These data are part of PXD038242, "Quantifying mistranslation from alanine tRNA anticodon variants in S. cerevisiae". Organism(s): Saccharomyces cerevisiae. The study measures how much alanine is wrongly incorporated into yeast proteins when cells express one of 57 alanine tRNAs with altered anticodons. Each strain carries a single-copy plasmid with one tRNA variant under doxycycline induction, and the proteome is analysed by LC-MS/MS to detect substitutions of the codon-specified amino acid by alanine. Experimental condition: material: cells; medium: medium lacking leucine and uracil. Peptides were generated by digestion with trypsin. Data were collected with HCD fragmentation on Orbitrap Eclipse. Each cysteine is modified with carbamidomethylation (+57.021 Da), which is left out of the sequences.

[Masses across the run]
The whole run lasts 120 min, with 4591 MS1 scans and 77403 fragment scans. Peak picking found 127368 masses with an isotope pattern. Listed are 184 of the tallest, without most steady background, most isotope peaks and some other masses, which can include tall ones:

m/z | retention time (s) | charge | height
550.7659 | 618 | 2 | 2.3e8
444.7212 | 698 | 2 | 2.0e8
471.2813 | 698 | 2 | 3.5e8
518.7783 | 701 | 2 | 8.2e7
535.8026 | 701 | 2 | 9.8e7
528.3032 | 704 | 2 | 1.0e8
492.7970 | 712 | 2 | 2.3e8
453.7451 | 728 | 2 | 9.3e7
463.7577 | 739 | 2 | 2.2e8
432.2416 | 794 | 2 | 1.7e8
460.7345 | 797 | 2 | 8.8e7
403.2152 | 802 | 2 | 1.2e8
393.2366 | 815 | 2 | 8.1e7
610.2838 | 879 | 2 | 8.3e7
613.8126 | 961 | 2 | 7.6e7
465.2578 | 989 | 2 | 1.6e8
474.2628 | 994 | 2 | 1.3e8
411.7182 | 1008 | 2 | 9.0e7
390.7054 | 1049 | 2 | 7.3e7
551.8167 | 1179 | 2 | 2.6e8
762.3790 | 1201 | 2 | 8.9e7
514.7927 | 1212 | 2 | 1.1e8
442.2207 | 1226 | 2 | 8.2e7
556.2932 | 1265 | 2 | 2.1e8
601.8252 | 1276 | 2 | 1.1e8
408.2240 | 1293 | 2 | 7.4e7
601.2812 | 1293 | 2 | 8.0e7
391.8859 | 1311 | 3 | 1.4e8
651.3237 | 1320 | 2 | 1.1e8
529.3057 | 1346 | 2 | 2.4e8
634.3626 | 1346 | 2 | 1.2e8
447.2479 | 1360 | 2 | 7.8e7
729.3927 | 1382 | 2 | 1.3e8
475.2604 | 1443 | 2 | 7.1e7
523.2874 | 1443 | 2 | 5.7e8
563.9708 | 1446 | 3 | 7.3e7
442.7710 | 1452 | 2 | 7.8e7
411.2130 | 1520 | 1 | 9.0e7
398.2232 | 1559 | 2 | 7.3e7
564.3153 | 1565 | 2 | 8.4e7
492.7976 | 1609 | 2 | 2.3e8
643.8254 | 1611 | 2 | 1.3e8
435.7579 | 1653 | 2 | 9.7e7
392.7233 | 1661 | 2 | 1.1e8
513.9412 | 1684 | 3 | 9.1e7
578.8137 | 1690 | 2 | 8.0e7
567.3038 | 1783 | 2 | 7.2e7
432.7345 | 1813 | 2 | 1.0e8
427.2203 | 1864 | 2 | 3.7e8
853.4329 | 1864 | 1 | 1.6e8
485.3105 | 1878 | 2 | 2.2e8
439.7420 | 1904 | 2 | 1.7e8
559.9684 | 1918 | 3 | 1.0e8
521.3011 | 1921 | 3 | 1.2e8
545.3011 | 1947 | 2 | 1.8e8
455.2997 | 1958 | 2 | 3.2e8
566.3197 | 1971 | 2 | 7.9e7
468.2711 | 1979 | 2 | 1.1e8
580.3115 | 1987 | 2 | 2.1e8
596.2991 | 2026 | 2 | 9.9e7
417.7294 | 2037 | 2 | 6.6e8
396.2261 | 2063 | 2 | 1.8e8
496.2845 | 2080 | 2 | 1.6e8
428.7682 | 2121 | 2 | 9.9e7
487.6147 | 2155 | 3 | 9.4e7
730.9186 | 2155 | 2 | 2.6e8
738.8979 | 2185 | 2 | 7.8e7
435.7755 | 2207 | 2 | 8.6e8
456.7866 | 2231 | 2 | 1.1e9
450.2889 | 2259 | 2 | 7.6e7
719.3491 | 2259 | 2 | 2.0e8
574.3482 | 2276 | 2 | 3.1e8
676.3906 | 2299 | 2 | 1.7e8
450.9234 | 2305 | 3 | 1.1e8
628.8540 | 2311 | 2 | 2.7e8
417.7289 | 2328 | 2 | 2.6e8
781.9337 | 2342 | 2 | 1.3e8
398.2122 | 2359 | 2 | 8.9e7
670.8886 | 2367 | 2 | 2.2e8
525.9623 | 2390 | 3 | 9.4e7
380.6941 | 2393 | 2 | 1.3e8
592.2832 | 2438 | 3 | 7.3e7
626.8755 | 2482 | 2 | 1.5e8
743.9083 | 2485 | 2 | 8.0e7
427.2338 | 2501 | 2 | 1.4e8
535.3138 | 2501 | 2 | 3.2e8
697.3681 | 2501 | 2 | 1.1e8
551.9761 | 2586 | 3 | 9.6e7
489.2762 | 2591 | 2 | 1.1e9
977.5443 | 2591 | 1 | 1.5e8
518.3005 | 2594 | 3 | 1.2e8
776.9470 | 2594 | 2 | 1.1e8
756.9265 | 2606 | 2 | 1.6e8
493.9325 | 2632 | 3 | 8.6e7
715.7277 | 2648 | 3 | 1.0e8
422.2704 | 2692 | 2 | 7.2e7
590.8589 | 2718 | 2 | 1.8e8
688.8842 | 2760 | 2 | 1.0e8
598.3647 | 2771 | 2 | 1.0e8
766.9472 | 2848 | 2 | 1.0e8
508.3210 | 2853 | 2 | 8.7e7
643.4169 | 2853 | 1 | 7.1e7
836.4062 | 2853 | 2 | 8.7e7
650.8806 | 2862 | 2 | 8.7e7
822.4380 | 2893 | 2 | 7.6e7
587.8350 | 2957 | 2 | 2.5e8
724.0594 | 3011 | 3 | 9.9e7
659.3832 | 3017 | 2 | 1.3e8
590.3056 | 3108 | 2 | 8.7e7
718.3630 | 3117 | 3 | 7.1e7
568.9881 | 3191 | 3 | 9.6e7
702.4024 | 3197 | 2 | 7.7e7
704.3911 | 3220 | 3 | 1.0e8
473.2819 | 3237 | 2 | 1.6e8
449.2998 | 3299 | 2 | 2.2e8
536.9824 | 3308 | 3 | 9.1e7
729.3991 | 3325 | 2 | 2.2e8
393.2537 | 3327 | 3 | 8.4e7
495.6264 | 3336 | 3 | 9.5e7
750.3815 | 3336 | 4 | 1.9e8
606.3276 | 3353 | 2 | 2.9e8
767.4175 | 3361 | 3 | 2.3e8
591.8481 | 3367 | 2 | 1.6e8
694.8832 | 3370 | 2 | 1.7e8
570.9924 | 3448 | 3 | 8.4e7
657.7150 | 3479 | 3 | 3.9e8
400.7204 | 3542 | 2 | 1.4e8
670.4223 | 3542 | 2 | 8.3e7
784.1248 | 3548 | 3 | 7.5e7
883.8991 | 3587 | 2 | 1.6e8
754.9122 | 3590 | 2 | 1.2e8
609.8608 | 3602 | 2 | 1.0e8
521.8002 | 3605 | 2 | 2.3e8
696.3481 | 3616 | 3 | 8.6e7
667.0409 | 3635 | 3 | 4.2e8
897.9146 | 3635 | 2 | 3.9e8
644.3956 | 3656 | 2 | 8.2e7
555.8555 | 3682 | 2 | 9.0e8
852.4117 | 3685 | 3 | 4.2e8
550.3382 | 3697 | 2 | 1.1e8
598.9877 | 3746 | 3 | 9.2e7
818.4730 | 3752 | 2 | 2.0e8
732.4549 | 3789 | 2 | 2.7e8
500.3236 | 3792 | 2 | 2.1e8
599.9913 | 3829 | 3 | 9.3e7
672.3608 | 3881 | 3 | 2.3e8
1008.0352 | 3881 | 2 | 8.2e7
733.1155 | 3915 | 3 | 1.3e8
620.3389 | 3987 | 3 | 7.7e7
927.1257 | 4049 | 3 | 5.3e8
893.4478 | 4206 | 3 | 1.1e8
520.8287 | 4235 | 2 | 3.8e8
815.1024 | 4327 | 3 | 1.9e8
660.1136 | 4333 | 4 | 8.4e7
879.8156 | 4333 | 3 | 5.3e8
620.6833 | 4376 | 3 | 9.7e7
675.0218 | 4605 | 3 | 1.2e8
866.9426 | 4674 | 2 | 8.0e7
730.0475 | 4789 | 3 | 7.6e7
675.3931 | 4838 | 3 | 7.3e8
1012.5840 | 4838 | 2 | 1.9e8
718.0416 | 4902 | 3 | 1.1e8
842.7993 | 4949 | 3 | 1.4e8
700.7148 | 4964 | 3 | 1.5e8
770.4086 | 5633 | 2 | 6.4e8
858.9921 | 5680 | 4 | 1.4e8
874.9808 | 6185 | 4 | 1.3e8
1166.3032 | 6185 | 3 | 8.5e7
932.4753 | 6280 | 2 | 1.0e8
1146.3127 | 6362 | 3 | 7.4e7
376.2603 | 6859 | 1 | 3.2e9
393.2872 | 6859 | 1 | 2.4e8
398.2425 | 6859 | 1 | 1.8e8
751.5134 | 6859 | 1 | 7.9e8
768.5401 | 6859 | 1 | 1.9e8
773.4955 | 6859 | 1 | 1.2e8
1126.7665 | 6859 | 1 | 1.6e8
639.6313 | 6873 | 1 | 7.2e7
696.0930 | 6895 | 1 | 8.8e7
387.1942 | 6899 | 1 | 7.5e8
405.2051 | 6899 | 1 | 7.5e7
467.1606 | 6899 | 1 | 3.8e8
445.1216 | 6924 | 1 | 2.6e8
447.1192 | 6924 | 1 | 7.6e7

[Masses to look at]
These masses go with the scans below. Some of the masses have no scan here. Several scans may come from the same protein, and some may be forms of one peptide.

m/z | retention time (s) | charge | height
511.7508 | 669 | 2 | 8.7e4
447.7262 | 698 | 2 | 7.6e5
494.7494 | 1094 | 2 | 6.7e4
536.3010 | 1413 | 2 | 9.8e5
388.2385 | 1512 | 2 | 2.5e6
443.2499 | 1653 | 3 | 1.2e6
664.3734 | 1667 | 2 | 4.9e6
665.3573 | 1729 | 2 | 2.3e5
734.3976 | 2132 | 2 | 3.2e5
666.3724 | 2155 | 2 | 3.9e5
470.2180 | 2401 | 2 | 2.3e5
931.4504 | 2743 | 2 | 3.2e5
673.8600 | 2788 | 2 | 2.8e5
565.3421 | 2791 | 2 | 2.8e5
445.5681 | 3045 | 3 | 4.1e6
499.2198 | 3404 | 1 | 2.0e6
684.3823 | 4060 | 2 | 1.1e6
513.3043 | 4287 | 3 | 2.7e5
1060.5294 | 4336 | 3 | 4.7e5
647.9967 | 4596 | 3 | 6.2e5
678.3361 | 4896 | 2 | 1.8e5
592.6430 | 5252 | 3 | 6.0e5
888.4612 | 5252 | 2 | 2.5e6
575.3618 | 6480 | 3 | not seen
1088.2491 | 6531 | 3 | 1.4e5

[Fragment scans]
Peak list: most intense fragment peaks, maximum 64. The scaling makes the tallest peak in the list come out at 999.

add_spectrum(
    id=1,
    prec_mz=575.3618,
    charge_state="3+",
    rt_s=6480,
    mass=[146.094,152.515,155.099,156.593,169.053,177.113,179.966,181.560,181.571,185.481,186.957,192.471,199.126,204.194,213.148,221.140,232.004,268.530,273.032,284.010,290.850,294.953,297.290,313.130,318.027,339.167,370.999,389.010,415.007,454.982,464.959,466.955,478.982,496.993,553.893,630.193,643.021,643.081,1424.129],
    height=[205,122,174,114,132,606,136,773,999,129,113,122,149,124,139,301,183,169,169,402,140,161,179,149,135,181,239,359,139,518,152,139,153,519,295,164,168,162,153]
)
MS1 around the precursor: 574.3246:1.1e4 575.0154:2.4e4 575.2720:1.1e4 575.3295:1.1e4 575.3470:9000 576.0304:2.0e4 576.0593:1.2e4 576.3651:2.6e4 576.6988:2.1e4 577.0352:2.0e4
Candidates: not identified

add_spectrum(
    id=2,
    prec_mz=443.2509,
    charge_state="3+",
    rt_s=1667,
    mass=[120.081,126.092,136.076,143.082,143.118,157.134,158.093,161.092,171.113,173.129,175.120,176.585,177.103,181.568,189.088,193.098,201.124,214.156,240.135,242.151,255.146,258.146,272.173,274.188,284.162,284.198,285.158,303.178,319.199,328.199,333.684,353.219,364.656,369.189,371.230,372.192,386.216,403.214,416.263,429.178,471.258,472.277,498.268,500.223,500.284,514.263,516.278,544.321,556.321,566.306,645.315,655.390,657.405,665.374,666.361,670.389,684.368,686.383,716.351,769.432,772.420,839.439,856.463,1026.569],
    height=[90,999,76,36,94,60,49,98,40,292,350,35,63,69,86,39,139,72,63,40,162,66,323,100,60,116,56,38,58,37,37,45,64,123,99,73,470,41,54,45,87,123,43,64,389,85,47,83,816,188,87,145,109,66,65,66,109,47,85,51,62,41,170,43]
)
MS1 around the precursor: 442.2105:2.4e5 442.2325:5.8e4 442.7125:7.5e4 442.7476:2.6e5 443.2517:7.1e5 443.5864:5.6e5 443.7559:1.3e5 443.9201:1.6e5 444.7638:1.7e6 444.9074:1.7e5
Candidates:
1. TSIK[+42.0106]SNVK[+42.0106]NPR (90%)
Marked peaks:
  126.092 imm(K(ac)-NH3)
  143.118 imm(K(ac))
  158.093 y1-NH3+
  161.092 a2+
  173.129 int(SI-CO)
  175.120 y1+
  189.088 b2+
  201.124 int(SI)
  240.135 int(K[+42.0106]S-H2O)
  255.146 y2-NH3+
  258.146 int(K[+42.0106]S)
  272.173 y2+
  284.162 b3-H2O+
  284.198 int(IK[+42.0106])
  285.158 int(K[+42.0106]N)
  328.199 y5++
  353.219 int(SIK[+42.0106]-H2O)
  369.189 y3-NH3+
  371.230 int(SIK[+42.0106])
  386.216 y3+
  471.258 int(K[+42.0106]SNV)
  472.277 b4+
  498.268 int(NVK[+42.0106]N)
  556.321 y4+
  655.390 y5+
  769.432 y6+
  772.420 b7+
  839.439 y7-NH3+
  856.463 y7+
  1026.569 y8+

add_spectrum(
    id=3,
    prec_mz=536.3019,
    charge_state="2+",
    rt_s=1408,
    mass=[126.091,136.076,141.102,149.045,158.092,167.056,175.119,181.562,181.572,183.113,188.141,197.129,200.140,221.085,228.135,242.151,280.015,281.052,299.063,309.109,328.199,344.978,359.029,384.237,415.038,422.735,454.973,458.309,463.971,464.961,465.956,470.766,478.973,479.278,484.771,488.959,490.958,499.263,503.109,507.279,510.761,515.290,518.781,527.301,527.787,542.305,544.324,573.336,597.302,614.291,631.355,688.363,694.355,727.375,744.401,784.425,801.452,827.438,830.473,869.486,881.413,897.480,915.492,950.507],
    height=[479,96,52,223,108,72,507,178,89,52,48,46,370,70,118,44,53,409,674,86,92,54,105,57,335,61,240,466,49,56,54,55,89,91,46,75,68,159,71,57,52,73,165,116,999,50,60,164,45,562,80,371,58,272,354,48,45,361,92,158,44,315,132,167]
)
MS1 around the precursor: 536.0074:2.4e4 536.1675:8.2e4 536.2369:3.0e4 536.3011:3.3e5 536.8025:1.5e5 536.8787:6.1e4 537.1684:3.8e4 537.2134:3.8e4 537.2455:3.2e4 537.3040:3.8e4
Candidates:
1. NIRDDLK[+42.0106]R (99%)
Marked peaks:
  126.091 imm(K(ac)-NH3)
  158.092 y1-NH3+
  175.119 y1+
  200.140 a2+
  228.135 b2+
  328.199 y2-NH3+
  384.237 b3+
  422.735 y6++
  458.309 y3+
  470.766 y7-NH3++
  479.278 y7++
  499.263 b4+
  527.787 parent-NH3++
  573.336 y4+
  614.291 b5+
  688.363 y5+
  727.375 b6+
  827.438 y6-NH3+
  869.486 a7+
  897.480 b7+

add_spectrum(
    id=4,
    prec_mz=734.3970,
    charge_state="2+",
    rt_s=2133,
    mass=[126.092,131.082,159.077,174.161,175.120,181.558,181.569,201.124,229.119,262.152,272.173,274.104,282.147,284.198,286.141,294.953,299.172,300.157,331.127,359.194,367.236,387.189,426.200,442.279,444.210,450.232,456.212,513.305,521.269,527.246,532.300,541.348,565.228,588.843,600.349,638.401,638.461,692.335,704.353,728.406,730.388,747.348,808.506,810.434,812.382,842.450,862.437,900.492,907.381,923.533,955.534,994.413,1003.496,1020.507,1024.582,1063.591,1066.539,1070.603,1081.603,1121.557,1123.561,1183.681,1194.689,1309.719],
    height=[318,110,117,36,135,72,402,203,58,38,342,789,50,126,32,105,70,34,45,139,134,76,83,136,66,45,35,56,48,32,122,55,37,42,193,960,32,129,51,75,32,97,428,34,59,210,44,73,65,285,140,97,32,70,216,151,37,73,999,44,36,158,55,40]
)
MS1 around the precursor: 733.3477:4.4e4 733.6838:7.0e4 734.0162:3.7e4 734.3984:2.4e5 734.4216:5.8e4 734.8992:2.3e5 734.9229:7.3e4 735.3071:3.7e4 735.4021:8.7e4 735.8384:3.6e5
Candidates:
1. SADIGTDK[+42.0106]PVK[+42.0106]PR (90%)
Marked peaks:
  126.092 imm(K(ac)-NH3)
  131.082 a2+
  159.077 b2+
  175.120 y1+
  201.124 int(DI-CO)
  229.119 int(DI)
  272.173 y2+
  274.104 b3+
  286.141 int(DK[+42.0106])
  300.157 int(ADI)
  359.194 a4+
  367.236 int(K[+42.0106]PV)
  387.189 b4+
  426.200 b5-H2O+
  442.279 y3+
  444.210 b5+
  527.246 b6-H2O+
  532.300 y9-H2O++
  541.348 y4+
  588.843 y10-H2O++
  638.401 y5+
  808.506 y6+
  812.382 b8-H2O+
  923.533 y7+
  1024.582 y8+
  1063.591 y9-H2O+
  1081.603 y9+
  1194.689 y10+
  1309.719 y11+

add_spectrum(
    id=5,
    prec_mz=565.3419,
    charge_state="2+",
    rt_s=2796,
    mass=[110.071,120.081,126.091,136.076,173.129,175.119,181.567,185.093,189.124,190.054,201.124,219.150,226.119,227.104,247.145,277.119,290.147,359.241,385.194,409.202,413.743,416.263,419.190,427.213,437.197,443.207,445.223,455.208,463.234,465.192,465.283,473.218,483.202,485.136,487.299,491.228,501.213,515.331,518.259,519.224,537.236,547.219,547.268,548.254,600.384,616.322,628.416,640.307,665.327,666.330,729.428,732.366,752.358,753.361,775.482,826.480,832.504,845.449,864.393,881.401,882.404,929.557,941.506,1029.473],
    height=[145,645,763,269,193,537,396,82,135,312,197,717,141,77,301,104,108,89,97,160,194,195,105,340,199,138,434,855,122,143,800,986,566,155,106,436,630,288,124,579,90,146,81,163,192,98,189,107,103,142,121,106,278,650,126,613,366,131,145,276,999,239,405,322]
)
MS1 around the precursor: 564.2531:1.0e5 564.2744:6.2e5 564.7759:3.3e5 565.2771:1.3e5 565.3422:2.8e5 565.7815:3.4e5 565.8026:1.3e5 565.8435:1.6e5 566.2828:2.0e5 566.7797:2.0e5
Candidates:
1. ISPGFIK[+42.0106]K[+42.0106]R (90%)
Marked peaks:
  120.081 imm(F)
  126.091 imm(K(ac)-NH3)
  173.129 a2+
  175.119 y1+
  201.124 b2+
  465.283 y7++
  515.331 y3+
  628.416 y4+
  775.482 y5+
  832.504 y6+
  929.557 y7+

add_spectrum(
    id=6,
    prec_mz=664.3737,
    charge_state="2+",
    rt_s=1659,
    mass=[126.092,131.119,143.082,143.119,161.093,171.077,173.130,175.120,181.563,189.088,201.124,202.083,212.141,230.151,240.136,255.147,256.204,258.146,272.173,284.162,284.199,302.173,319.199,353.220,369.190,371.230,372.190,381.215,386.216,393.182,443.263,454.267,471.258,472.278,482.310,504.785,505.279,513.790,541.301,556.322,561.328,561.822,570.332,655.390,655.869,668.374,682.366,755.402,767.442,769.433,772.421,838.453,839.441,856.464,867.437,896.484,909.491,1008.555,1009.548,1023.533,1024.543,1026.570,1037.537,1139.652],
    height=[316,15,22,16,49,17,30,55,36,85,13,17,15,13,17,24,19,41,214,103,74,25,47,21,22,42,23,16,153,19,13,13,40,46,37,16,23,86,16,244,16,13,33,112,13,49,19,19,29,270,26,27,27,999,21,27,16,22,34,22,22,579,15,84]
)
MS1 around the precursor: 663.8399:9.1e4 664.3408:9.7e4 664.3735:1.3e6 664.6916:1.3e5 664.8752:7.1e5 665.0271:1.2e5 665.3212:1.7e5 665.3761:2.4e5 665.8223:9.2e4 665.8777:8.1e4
Same neutral mass as scan 2, in a different charge state and at about the same time. The peaks in common include scan 2's y1+, y2+, y3+, y4+, y5+, y6+, y7+ and y8+.
Candidates:
1. TSIK[+42.0106]SNVK[+42.0106]NPR (90%)
Marked peaks:
  126.092 imm(K(ac)-NH3)
  143.119 imm(K(ac))
  161.093 a2+
  171.077 b2-H2O+
  173.130 int(SI-CO)
  175.120 y1+
  189.088 b2+
  201.124 int(SI)
  202.083 int(SN)
  230.151 int(K[+42.0106]S-CO)
  240.136 int(K[+42.0106]S-H2O)
  255.147 y2-NH3+
  256.204 int(IK[+42.0106]-CO)
  258.146 int(K[+42.0106]S)
  272.173 y2+
  284.162 b3-H2O+
  284.199 int(IK[+42.0106])
  302.173 b3+
  353.220 int(SIK[+42.0106]-H2O)
  369.190 y3-NH3+
  371.230 int(SIK[+42.0106])
  372.190 int(K[+42.0106]SN)
  386.216 y3+
  454.267 b4-H2O+
  471.258 int(K[+42.0106]SNV)
  472.278 b4+
  504.785 y8-H2O++
  505.279 y8-NH3++
  513.790 y8++
  541.301 b5-H2O+
  556.322 y4+
  561.328 y9-H2O++
  561.822 y9-NH3++
  570.332 y9++
  655.390 y5+
  755.402 b7-NH3+
  769.433 y6+
  772.421 b7+
  838.453 y7-H2O+
  839.441 y7-NH3+
  856.464 y7+
  1008.555 y8-H2O+
  1009.548 y8-NH3+
  1026.570 y8+
  1139.652 y9+

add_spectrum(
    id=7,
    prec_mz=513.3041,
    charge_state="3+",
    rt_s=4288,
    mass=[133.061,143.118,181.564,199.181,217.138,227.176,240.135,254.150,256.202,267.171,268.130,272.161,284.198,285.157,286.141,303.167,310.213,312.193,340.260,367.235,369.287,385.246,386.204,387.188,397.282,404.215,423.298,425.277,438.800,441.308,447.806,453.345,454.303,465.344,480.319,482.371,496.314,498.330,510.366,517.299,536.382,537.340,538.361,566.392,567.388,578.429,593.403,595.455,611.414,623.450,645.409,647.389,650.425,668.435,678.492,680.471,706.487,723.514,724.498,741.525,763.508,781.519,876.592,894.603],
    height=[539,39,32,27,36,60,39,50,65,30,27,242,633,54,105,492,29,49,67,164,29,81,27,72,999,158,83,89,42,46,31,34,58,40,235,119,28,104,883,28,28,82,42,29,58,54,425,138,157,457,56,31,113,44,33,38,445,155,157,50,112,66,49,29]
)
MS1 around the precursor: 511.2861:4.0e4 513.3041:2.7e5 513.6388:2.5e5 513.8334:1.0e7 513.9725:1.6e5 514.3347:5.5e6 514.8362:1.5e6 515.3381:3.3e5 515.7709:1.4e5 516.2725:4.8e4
Candidates:
1. MLK[+42.0106]LVEHPFLIR (60%)
Marked peaks:
  143.118 imm(K(ac))
  217.138 a2+
  645.409 y5+
  647.389 y10++

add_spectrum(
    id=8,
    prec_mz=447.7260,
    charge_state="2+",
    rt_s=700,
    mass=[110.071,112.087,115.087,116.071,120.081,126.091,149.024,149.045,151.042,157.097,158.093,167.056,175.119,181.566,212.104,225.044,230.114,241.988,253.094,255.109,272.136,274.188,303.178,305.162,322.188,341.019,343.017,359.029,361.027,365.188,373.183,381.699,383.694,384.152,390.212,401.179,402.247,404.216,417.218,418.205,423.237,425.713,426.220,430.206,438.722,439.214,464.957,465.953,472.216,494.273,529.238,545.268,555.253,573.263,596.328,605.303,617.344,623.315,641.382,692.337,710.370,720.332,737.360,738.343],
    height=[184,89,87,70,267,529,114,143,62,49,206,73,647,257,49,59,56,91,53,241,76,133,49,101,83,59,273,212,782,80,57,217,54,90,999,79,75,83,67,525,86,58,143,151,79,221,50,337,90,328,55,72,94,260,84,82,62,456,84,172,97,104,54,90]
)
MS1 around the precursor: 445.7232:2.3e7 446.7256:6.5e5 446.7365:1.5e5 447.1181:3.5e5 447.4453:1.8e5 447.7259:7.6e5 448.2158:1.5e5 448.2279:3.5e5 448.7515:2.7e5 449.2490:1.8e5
Candidates:
1. DREATFR (99%)
Marked peaks:
  112.087 imm(R-NH3)
  120.081 imm(F)
  158.093 y1-NH3+
  175.119 y1+
  255.109 b2-NH3+
  272.136 b2+
  305.162 y2-NH3+
  322.188 y2+
  373.183 a3+
  381.699 y6-NH3++
  384.152 b3-NH3+
  390.212 y6++
  401.179 b3+
  423.237 y3+
  438.722 parent-H2O++
  439.214 parent-NH3++
  472.216 b4+
  494.273 y4+
  545.268 a5+
  555.253 b5-H2O+
  573.263 b5+
  605.303 y5-H2O+
  623.315 y5+
  692.337 a6+
  720.332 b6+

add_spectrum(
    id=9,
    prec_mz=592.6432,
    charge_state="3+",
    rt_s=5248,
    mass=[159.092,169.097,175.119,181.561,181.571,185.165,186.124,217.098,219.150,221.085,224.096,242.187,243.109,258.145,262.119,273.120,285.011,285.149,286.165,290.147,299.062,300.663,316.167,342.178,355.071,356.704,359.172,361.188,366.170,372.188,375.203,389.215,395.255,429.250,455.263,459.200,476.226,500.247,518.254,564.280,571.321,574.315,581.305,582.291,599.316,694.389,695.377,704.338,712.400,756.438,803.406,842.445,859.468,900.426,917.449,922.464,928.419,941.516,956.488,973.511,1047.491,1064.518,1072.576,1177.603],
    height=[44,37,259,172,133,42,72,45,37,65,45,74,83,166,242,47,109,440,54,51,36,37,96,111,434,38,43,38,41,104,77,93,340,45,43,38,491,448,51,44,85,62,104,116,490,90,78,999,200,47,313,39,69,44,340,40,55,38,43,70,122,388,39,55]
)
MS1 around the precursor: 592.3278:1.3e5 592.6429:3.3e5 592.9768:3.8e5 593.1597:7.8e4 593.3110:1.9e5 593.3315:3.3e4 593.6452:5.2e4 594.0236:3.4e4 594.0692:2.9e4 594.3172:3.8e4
Candidates:
1. SK[+42.0106]NQVIFNVLDWDR (90%)
2. [+42.0106]-SKNQVIFNVLDWDR (5%)
Marked peaks for the leading candidate:
  159.092 imm(W)
  175.119 y1+
  243.109 int(NQ)
  258.145 b2+
  262.119 int(FN)
  273.120 y2-NH3+
  290.147 y2+
  342.178 int(NQV)
  356.704 b6++
  361.188 int(FNV)
  372.188 b3+
  375.203 int(IFN)
  455.263 int(NQVI)
  459.200 y3-NH3+
  476.226 y3+
  500.247 b4+
  571.321 a5+
  581.305 b5-H2O+
  582.291 b5-NH3+
  599.316 b5+
  694.389 b6-H2O+
  695.377 b6-NH3+
  704.338 y5+
  712.400 b6+
  803.406 y6+
  842.445 b7-NH3+
  859.468 b7+
  900.426 y7-NH3+
  917.449 y7+
  956.488 b8-NH3+
  973.511 b8+
  1047.491 y8-NH3+
  1064.518 y8+
  1072.576 b9+
  1177.603 y9+

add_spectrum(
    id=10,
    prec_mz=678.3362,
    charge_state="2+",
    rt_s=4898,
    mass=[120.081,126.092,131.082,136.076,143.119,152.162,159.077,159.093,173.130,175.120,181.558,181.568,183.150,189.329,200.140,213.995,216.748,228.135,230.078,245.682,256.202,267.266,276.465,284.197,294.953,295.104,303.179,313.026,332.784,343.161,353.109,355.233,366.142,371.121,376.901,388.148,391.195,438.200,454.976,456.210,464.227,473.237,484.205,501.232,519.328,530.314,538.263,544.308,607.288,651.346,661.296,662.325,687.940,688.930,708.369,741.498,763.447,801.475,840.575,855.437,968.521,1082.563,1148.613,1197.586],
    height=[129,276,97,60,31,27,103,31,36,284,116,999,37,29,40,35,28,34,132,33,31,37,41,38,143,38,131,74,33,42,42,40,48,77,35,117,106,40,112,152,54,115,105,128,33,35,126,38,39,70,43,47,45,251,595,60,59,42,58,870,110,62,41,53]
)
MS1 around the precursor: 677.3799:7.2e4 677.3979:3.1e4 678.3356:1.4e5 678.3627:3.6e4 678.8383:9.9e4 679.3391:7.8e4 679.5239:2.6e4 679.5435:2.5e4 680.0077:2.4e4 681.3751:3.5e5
Candidates:
1. SADNLFGLFTDR (99%)
Marked peaks:
  120.081 imm(F)
  131.082 a2+
  159.077 b2+
  175.120 y1+
  200.140 int(NL-CO)
  228.135 int(NL)
  230.078 int(DN)
  343.161 int(DNL)
  371.121 b4-NH3+
  388.148 b4+
  391.195 y3+
  473.237 a5+
  484.205 b5-NH3+
  501.232 b5+
  538.263 y4+
  651.346 y5+
  708.369 y6+
  855.437 y7+
  968.521 y8+
  1082.563 y9+
  1197.586 y10+

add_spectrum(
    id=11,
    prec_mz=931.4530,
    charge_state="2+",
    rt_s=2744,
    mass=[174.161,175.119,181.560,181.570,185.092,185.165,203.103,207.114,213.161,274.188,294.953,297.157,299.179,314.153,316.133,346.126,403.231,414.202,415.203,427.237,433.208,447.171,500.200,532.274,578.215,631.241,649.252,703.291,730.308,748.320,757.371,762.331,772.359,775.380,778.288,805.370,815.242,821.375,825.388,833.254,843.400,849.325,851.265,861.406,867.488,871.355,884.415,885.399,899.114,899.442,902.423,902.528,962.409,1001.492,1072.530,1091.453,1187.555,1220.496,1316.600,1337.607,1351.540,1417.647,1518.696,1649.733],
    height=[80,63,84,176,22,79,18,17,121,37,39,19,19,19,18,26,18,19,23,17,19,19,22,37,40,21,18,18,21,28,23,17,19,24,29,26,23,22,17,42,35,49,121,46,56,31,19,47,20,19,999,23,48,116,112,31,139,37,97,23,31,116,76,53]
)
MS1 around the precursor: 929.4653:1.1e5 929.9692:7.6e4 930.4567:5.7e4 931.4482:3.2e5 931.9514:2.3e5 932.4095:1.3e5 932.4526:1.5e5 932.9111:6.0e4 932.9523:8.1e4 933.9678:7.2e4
Candidates:
1. IVMTTEDAVPGTDEEVR (99%)
Marked peaks:
  175.119 y1+
  185.092 int(TT-H2O)
  185.165 a2+
  203.103 int(TT)
  213.161 b2+
  274.188 y2+
  346.126 int(TED)
  403.231 y3+
  427.237 b4-H2O+
  447.171 int(TTED)
  500.200 int(PGTDE)
  532.274 y4+
  772.359 b7-H2O+
  805.370 y7+
  843.400 b8-H2O+
  861.406 b8+
  884.415 y8-H2O+
  885.399 y8-NH3+
  902.423 y8+
  1001.492 y9+
  1072.530 y10+
  1187.555 y11+
  1316.600 y12+
  1417.647 y13+
  1518.696 y14+
  1649.733 y15+

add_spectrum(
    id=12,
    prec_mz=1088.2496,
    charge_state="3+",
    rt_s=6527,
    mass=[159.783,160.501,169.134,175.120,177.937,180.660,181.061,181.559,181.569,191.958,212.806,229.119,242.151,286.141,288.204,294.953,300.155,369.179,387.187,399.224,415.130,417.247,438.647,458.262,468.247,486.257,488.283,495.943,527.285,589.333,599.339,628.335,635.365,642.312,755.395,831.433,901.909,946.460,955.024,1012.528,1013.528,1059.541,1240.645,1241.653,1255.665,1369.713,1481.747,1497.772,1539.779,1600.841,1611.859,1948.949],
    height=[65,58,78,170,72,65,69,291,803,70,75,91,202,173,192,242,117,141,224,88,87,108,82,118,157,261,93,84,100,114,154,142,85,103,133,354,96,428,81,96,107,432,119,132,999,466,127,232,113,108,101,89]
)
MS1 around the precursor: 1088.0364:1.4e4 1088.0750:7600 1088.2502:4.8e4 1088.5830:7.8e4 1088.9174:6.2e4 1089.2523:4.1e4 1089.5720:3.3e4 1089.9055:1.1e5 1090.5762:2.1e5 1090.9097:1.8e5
Candidates:
1. K[+42.0106]DTVIGDLQLDLADLLQNPVLDNQTAELR (98%)
Marked peaks:
  175.120 y1+
  229.119 int(DL)
  242.151 int(LQ)
  286.141 b2+
  288.204 y2+
  300.155 int(DLA)
  369.179 b3-H2O+
  387.187 b3+
  399.224 int(IGDL)
  417.247 y3+
  458.262 a4+
  468.247 b4-H2O+
  486.257 b4+
  488.283 y4+
  589.333 y5+
  599.339 b5+
  628.335 y11++
  831.433 y7+
  946.460 y8+
  1012.528 b9+
  1013.528 b9+ 13C
  1059.541 y9+
  1240.645 b11+
  1241.653 b11+ 13C
  1255.665 y11+
  1369.713 y12+
  1497.772 y13+
  1539.779 b14+

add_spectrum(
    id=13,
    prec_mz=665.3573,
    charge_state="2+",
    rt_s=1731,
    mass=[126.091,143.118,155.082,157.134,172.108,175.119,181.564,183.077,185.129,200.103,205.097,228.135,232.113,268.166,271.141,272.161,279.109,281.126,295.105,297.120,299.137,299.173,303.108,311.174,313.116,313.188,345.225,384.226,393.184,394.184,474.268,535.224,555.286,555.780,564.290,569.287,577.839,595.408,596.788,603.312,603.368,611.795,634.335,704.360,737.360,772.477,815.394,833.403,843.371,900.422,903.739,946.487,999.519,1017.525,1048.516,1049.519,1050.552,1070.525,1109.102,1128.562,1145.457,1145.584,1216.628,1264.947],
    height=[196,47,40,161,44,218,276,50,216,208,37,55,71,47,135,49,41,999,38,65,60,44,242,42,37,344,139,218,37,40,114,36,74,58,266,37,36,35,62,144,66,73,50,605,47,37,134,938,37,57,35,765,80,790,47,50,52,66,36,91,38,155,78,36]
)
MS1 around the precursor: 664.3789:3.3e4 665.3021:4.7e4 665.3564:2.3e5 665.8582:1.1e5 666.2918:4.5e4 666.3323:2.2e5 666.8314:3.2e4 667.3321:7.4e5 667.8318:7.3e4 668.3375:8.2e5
Candidates:
1. LAQALETEEK[+42.0106]R (99%)
Marked peaks:
  126.091 imm(K(ac)-NH3)
  143.118 imm(K(ac))
  157.134 a2+
  172.108 int(AQ-CO)
  175.119 y1+
  185.129 b2+
  200.103 int(AQ)
  271.141 int(AQA)
  313.188 b3+
  345.225 y2+
  384.226 b4+
  474.268 y3+
  564.290 y9-H2O++
  603.312 y4+
  704.360 y5+
  815.394 y6-H2O+
  833.403 y6+
  946.487 y7+
  999.519 y8-H2O+
  1017.525 y8+
  1128.562 y9-NH3+
  1145.584 y9+
  1216.628 y10+

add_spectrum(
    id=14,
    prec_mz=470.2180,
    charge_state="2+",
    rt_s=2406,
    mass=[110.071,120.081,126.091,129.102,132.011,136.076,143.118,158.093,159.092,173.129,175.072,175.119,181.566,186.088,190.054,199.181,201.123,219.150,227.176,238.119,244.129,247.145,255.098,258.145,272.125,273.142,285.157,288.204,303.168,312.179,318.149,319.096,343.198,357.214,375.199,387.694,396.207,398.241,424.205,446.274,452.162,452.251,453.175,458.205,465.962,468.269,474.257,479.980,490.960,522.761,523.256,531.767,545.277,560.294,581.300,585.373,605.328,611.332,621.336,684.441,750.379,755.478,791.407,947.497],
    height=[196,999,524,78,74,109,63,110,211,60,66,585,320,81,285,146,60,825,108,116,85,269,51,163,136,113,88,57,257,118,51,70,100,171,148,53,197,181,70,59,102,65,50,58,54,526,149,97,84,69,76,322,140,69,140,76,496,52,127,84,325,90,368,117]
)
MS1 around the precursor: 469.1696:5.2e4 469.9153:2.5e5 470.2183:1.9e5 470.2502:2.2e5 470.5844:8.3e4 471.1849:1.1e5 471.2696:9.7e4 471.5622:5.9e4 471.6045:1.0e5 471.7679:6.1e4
Candidates:
1. [+42.0106]-M[+15.9949]EFVAER (98%)
Marked peaks:
  120.081 imm(F)
  158.093 y1-NH3+
  175.119 y1+
  190.054 b1+
  255.098 b2-CH4SO+
  319.096 b2+
  375.199 y3+
  621.336 y5+
  750.379 y6+

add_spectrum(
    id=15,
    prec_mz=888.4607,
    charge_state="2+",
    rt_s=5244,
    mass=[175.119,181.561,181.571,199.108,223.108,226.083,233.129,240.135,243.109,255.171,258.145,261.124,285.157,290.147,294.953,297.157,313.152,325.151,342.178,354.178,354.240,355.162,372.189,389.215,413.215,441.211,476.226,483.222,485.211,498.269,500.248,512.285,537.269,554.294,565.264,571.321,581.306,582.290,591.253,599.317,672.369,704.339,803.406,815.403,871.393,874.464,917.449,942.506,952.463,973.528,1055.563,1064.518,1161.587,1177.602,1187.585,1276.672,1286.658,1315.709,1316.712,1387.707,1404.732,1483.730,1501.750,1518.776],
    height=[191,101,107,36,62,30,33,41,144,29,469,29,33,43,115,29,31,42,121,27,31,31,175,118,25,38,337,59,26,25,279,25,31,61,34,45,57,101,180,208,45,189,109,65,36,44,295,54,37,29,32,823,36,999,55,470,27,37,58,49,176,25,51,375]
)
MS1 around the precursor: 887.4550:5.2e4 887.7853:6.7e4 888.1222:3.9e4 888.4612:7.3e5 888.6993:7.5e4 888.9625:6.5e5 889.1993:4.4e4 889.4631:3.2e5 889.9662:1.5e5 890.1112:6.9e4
Same neutral mass as scan 9, in a different charge state and at about the same time. Shared peaks include scan 9's y1+, y2+, y3+, y5+, y6+, y7+, y8+ and y9+.
Candidates:
1. SK[+42.0106]NQVIFNVLDWDR (99%)
Marked peaks:
  175.119 y1+
  240.135 b2-H2O+
  243.109 int(NQ)
  258.145 b2+
  285.157 int(K[+42.0106]N)
  290.147 y2+
  342.178 int(NQV)
  354.178 b3-H2O+
  355.162 b3-NH3+
  372.189 b3+
  413.215 int(K[+42.0106]NQ)
  476.226 y3+
  483.222 b4-NH3+
  500.248 b4+
  512.285 int(K[+42.0106]NQV)
  571.321 a5+
  581.306 b5-H2O+
  582.290 b5-NH3+
  591.253 y4+
  599.317 b5+
  704.339 y5+
  803.406 y6+
  917.449 y7+
  1055.563 b9-NH3+
  1064.518 y8+
  1177.602 y9+
  1276.672 y10+
  1387.707 y11-NH3+
  1404.732 y11+
  1501.750 y12-NH3+
  1518.776 y12+

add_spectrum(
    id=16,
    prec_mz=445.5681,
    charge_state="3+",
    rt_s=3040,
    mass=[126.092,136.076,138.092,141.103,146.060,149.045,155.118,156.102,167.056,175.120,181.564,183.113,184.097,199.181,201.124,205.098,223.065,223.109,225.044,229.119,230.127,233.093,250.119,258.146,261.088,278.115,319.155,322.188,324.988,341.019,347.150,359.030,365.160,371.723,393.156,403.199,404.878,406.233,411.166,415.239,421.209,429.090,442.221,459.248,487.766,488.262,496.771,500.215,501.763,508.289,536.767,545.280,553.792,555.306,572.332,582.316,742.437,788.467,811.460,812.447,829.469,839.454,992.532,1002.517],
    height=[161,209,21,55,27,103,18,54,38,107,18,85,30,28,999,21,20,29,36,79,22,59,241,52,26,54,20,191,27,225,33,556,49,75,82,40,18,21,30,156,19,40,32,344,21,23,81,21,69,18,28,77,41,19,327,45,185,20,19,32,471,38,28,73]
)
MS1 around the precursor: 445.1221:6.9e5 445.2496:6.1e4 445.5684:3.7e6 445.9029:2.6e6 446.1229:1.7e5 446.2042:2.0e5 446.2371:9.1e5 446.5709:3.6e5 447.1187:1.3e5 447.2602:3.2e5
Candidates:
1. DLNYSK[+42.0106]LHFR (99%)
Marked peaks:
  126.092 imm(K(ac)-NH3)
  136.076 imm(Y)
  175.120 y1+
  201.124 a2+
  229.119 b2+
  230.127 y3++
  250.119 int(NY-CO)
  258.146 int(SK[+42.0106])
  278.115 int(NY)
  322.188 y2+
  371.723 y5++
  403.199 int(YSK[+42.0106]-H2O)
  406.233 y6-H2O++
  415.239 y6++
  421.209 int(YSK[+42.0106])
  442.221 y3-NH3+
  459.248 y3+
  487.766 y7-H2O++
  488.262 y7-NH3++
  496.771 y7++
  508.289 int(SK[+42.0106]LH)
  545.280 y8-NH3++
  553.792 y8++
  555.306 y4-NH3+
  572.332 y4+
  742.437 y5+
  811.460 y6-H2O+
  812.447 y6-NH3+
  829.469 y6+
  992.532 y7+

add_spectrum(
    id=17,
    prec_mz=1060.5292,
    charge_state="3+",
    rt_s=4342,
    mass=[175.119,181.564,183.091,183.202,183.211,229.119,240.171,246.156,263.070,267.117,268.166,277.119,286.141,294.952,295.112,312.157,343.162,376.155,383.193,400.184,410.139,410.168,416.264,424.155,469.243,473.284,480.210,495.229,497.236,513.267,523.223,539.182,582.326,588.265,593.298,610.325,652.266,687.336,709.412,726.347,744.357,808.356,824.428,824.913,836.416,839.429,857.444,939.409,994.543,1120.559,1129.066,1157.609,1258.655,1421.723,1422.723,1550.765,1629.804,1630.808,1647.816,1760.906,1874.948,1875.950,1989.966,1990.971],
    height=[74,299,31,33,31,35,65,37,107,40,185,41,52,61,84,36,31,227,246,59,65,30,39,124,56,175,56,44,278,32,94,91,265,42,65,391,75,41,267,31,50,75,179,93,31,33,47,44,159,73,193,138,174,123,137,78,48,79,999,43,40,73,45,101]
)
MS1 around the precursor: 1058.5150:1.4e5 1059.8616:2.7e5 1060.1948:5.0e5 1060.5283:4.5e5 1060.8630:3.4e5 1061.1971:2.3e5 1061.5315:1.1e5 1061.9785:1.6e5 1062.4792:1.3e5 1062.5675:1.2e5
Candidates: no reliable match

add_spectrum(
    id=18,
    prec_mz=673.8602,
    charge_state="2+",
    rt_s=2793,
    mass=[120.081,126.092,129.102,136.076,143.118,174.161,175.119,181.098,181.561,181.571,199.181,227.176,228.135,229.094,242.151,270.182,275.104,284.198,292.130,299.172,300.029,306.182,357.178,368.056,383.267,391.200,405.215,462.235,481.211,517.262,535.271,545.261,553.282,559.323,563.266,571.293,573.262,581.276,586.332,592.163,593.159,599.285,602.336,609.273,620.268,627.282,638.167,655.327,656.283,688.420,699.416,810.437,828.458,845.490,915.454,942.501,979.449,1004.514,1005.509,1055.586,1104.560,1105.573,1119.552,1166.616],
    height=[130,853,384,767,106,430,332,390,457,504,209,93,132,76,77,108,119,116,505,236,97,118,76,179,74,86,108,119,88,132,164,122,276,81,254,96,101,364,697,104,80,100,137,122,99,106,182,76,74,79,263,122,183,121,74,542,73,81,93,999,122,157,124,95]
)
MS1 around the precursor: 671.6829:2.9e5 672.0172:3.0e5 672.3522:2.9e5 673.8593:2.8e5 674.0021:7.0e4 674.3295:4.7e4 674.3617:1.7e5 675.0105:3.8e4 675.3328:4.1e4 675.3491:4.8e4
Candidates:
1. YQLNELPQSVR (99%)
Marked peaks:
  136.076 imm(Y)
  175.119 y1+
  275.104 b2-NH3+
  292.130 b2+
  357.178 int(LNE)
  405.215 b3+
  586.332 y5+
  699.416 y6+
  828.458 y7+
  942.501 y8+
  1055.586 y9+
  1166.616 y10-NH3+

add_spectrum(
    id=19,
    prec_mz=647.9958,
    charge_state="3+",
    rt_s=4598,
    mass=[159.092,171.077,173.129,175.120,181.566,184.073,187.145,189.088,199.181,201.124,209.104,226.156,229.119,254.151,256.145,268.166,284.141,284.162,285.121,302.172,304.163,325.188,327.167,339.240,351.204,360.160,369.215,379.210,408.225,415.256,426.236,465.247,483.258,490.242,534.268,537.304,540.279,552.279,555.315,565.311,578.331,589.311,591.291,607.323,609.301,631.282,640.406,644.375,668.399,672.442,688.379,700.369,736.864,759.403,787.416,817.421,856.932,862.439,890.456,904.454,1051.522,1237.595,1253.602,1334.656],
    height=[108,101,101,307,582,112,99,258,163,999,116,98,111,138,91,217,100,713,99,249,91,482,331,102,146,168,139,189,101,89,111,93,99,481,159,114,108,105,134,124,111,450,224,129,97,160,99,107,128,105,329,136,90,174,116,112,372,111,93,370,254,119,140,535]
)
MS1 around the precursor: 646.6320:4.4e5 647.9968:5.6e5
Candidates:
1. DIK[+42.0106]AHPWFSEVVWER selected as M+1 (99%)
Marked peaks:
  159.092 imm(W)
  175.120 y1+
  201.124 a2+
  229.119 b2+
  304.163 y2+
  379.210 int(K[+42.0106]AH)
  490.242 y3+
  589.311 y4+
  607.323 b5+
  688.379 y5+
  817.421 y6+
  856.932 y13++
  890.456 b7+
  904.454 y7+
  1051.522 y8+
  1237.595 y9+
  1253.602 b10+
  1334.656 y10+

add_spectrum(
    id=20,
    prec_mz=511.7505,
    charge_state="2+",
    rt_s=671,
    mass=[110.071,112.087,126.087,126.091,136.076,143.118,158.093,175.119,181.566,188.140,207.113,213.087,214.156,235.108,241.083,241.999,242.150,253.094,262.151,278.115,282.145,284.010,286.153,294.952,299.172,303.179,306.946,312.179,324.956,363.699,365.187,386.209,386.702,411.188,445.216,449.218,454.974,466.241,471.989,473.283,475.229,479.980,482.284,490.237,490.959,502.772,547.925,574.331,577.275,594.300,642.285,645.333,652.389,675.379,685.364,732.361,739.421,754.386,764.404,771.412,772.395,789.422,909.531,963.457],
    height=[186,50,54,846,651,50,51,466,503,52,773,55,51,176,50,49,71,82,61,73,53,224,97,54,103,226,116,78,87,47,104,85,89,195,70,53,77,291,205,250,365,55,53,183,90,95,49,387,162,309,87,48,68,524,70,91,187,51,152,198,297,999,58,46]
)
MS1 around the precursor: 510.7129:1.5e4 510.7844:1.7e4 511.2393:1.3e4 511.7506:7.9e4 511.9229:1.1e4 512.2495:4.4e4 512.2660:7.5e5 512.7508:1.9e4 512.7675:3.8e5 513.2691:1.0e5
Candidates:
1. EEK[+42.0106]QYQR (95%)
Marked peaks:
  112.087 imm(R-NH3)
  126.091 imm(K(ac)-NH3)
  136.076 imm(Y)
  143.118 imm(K(ac))
  158.093 y1-NH3+
  175.119 y1+
  241.083 b2-H2O+
  286.153 y2-NH3+
  303.179 y2+
  411.188 b3-H2O+
  449.218 y3-NH3+
  466.241 y3+
  577.275 y4-NH3+
  594.300 y4+
  764.404 y5+

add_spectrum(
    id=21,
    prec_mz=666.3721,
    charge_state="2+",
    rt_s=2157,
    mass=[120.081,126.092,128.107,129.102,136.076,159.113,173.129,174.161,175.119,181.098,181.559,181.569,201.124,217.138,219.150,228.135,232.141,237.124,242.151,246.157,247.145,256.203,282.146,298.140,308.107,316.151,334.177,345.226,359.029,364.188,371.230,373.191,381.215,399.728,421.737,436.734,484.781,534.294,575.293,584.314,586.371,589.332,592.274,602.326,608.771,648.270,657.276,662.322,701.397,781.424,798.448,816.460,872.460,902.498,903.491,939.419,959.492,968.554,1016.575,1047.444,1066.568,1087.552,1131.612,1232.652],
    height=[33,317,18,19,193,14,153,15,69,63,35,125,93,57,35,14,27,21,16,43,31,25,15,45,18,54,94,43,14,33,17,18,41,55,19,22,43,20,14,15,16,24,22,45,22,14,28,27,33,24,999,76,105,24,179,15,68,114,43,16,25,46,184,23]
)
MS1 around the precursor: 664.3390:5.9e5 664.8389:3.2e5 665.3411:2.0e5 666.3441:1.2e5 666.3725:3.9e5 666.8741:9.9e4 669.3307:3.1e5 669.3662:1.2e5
Candidates:
1. SIYK[+42.0106]PVQEK[+42.0106]R (90%)
Marked peaks:
  126.092 imm(K(ac)-NH3)
  136.076 imm(Y)
  173.129 a2+
  175.119 y1+
  201.124 b2+
  228.135 int(VQ)
  334.177 int(YK[+42.0106])
  345.226 y2+
  364.188 b3+
  399.728 y6++
  484.781 y7++
  534.294 b4+
  584.314 y4-H2O+
  602.326 y4+
  701.397 y5+
  781.424 y6-NH3+
  798.448 y6+
  968.554 y7+
  1131.612 y8+

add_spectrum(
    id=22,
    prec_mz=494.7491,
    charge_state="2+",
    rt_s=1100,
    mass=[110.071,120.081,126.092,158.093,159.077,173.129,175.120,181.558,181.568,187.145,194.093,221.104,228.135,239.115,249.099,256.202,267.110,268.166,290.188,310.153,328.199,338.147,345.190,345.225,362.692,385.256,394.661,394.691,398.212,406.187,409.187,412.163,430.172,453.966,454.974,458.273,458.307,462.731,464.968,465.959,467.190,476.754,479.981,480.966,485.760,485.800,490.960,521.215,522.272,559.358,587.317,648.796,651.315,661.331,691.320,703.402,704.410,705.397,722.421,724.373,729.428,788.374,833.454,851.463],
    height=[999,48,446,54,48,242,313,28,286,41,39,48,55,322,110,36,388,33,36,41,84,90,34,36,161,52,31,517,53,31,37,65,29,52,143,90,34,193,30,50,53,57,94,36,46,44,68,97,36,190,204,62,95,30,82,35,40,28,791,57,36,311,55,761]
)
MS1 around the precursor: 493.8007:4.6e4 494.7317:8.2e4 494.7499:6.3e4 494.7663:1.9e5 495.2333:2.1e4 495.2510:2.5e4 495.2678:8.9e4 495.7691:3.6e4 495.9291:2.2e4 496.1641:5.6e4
Candidates: none found

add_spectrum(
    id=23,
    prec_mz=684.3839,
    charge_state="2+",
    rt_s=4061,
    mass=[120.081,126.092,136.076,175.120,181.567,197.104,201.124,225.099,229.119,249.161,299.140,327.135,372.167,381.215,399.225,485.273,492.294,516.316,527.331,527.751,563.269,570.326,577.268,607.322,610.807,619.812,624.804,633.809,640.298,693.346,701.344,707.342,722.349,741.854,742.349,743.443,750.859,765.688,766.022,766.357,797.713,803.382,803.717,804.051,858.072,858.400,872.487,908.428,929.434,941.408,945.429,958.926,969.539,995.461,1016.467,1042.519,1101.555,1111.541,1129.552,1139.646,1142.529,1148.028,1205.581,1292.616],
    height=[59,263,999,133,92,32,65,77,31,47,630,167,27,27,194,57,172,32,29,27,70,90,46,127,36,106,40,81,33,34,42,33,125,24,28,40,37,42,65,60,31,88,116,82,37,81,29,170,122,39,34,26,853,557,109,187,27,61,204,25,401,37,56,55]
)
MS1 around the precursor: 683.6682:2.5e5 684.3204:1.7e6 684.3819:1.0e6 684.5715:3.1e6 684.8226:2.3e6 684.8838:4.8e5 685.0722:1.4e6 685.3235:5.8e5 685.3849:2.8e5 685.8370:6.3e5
Candidates:
1. DLK[+42.0106]PENILLDR (99%)
Marked peaks:
  126.092 imm(K(ac)-NH3)
  175.120 y1+
  201.124 a2+
  229.119 b2+
  381.215 b3-H2O+
  399.225 b3+
  485.273 y8++
  516.316 y4+
  570.326 y9++
  743.443 y6+
  872.487 y7+
  969.539 y8+
  1139.646 y9+

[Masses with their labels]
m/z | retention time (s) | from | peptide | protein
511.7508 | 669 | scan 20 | EEK[+42.0106]QYQR | CTI6
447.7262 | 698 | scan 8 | DREATFR | ERP1
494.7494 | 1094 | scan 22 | unlabelled | -
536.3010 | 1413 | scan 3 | NIRDDLK[+42.0106]R | TCB3
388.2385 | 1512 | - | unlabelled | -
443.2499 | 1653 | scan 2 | TSIK[+42.0106]SNVK[+42.0106]NPR | TCB3
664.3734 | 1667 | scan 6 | TSIK[+42.0106]SNVK[+42.0106]NPR | TCB3
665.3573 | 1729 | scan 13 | LAQALETEEK[+42.0106]R | PRP2
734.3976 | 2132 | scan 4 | SADIGTDK[+42.0106]PVK[+42.0106]PR | CTI6
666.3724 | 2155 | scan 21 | SIYK[+42.0106]PVQEK[+42.0106]R | CTI6
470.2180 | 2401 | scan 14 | [+42.0106]-M[+15.9949]EFVAER | TPK2
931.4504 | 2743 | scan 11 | IVMTTEDAVPGTDEEVR | TCB3
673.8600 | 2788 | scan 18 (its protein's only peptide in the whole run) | YQLNELPQSVR | ISM1 (rests on one peptide)
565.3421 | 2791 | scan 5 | ISPGFIK[+42.0106]K[+42.0106]R | OAF3
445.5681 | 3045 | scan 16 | DLNYSK[+42.0106]LHFR | TCB3
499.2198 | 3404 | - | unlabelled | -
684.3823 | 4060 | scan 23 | DLK[+42.0106]PENILLDR | TPK2
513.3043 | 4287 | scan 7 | MLK[+42.0106]LVEHPFLIR (uncertain) | TPK2, if the peptide is right
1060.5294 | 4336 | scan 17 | unlabelled | -
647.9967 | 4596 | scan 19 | DIK[+42.0106]AHPWFSEVVWER selected as M+1 | TPK2
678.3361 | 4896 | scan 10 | SADNLFGLFTDR | OAF3
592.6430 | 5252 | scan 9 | SK[+42.0106]NQVIFNVLDWDR (site uncertain) | TCB3
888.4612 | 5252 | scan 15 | SK[+42.0106]NQVIFNVLDWDR | TCB3
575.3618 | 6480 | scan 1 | unlabelled | -
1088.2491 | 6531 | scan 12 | K[+42.0106]DTVIGDLQLDLADLLQNPVLDNQTAELR | TCB3

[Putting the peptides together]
- Scans 2, 3, 6, 9, 11, 12, 15 and 16: 6 peptides of Tricalbin-3 (TCB3, Q03640). These scans cover residues 255-262, 517-544, 572-600, 1060-1069 and 1194-1207 of its 1545 residues.
- Scans 4, 20 and 21: 3 peptides of Histone deacetylase complex subunit CTI6 (CTI6, Q08923). These scans cover residues 137-146, 248-254 and 406-418 of its 506 residues.
- Scans 5 and 10: 2 peptides of Oleate activated transcription factor 3 (OAF3, P36023). These scans cover residues 79-87 and 138-149 of its 863 residues.
- Scans 14, 19 and 23: 3 peptides of cAMP-dependent protein kinase type 2 (TPK2, P06245). These scans cover residues 1-7, 193-203 and 317-331 of its 380 residues. Scan 7 may belong here too.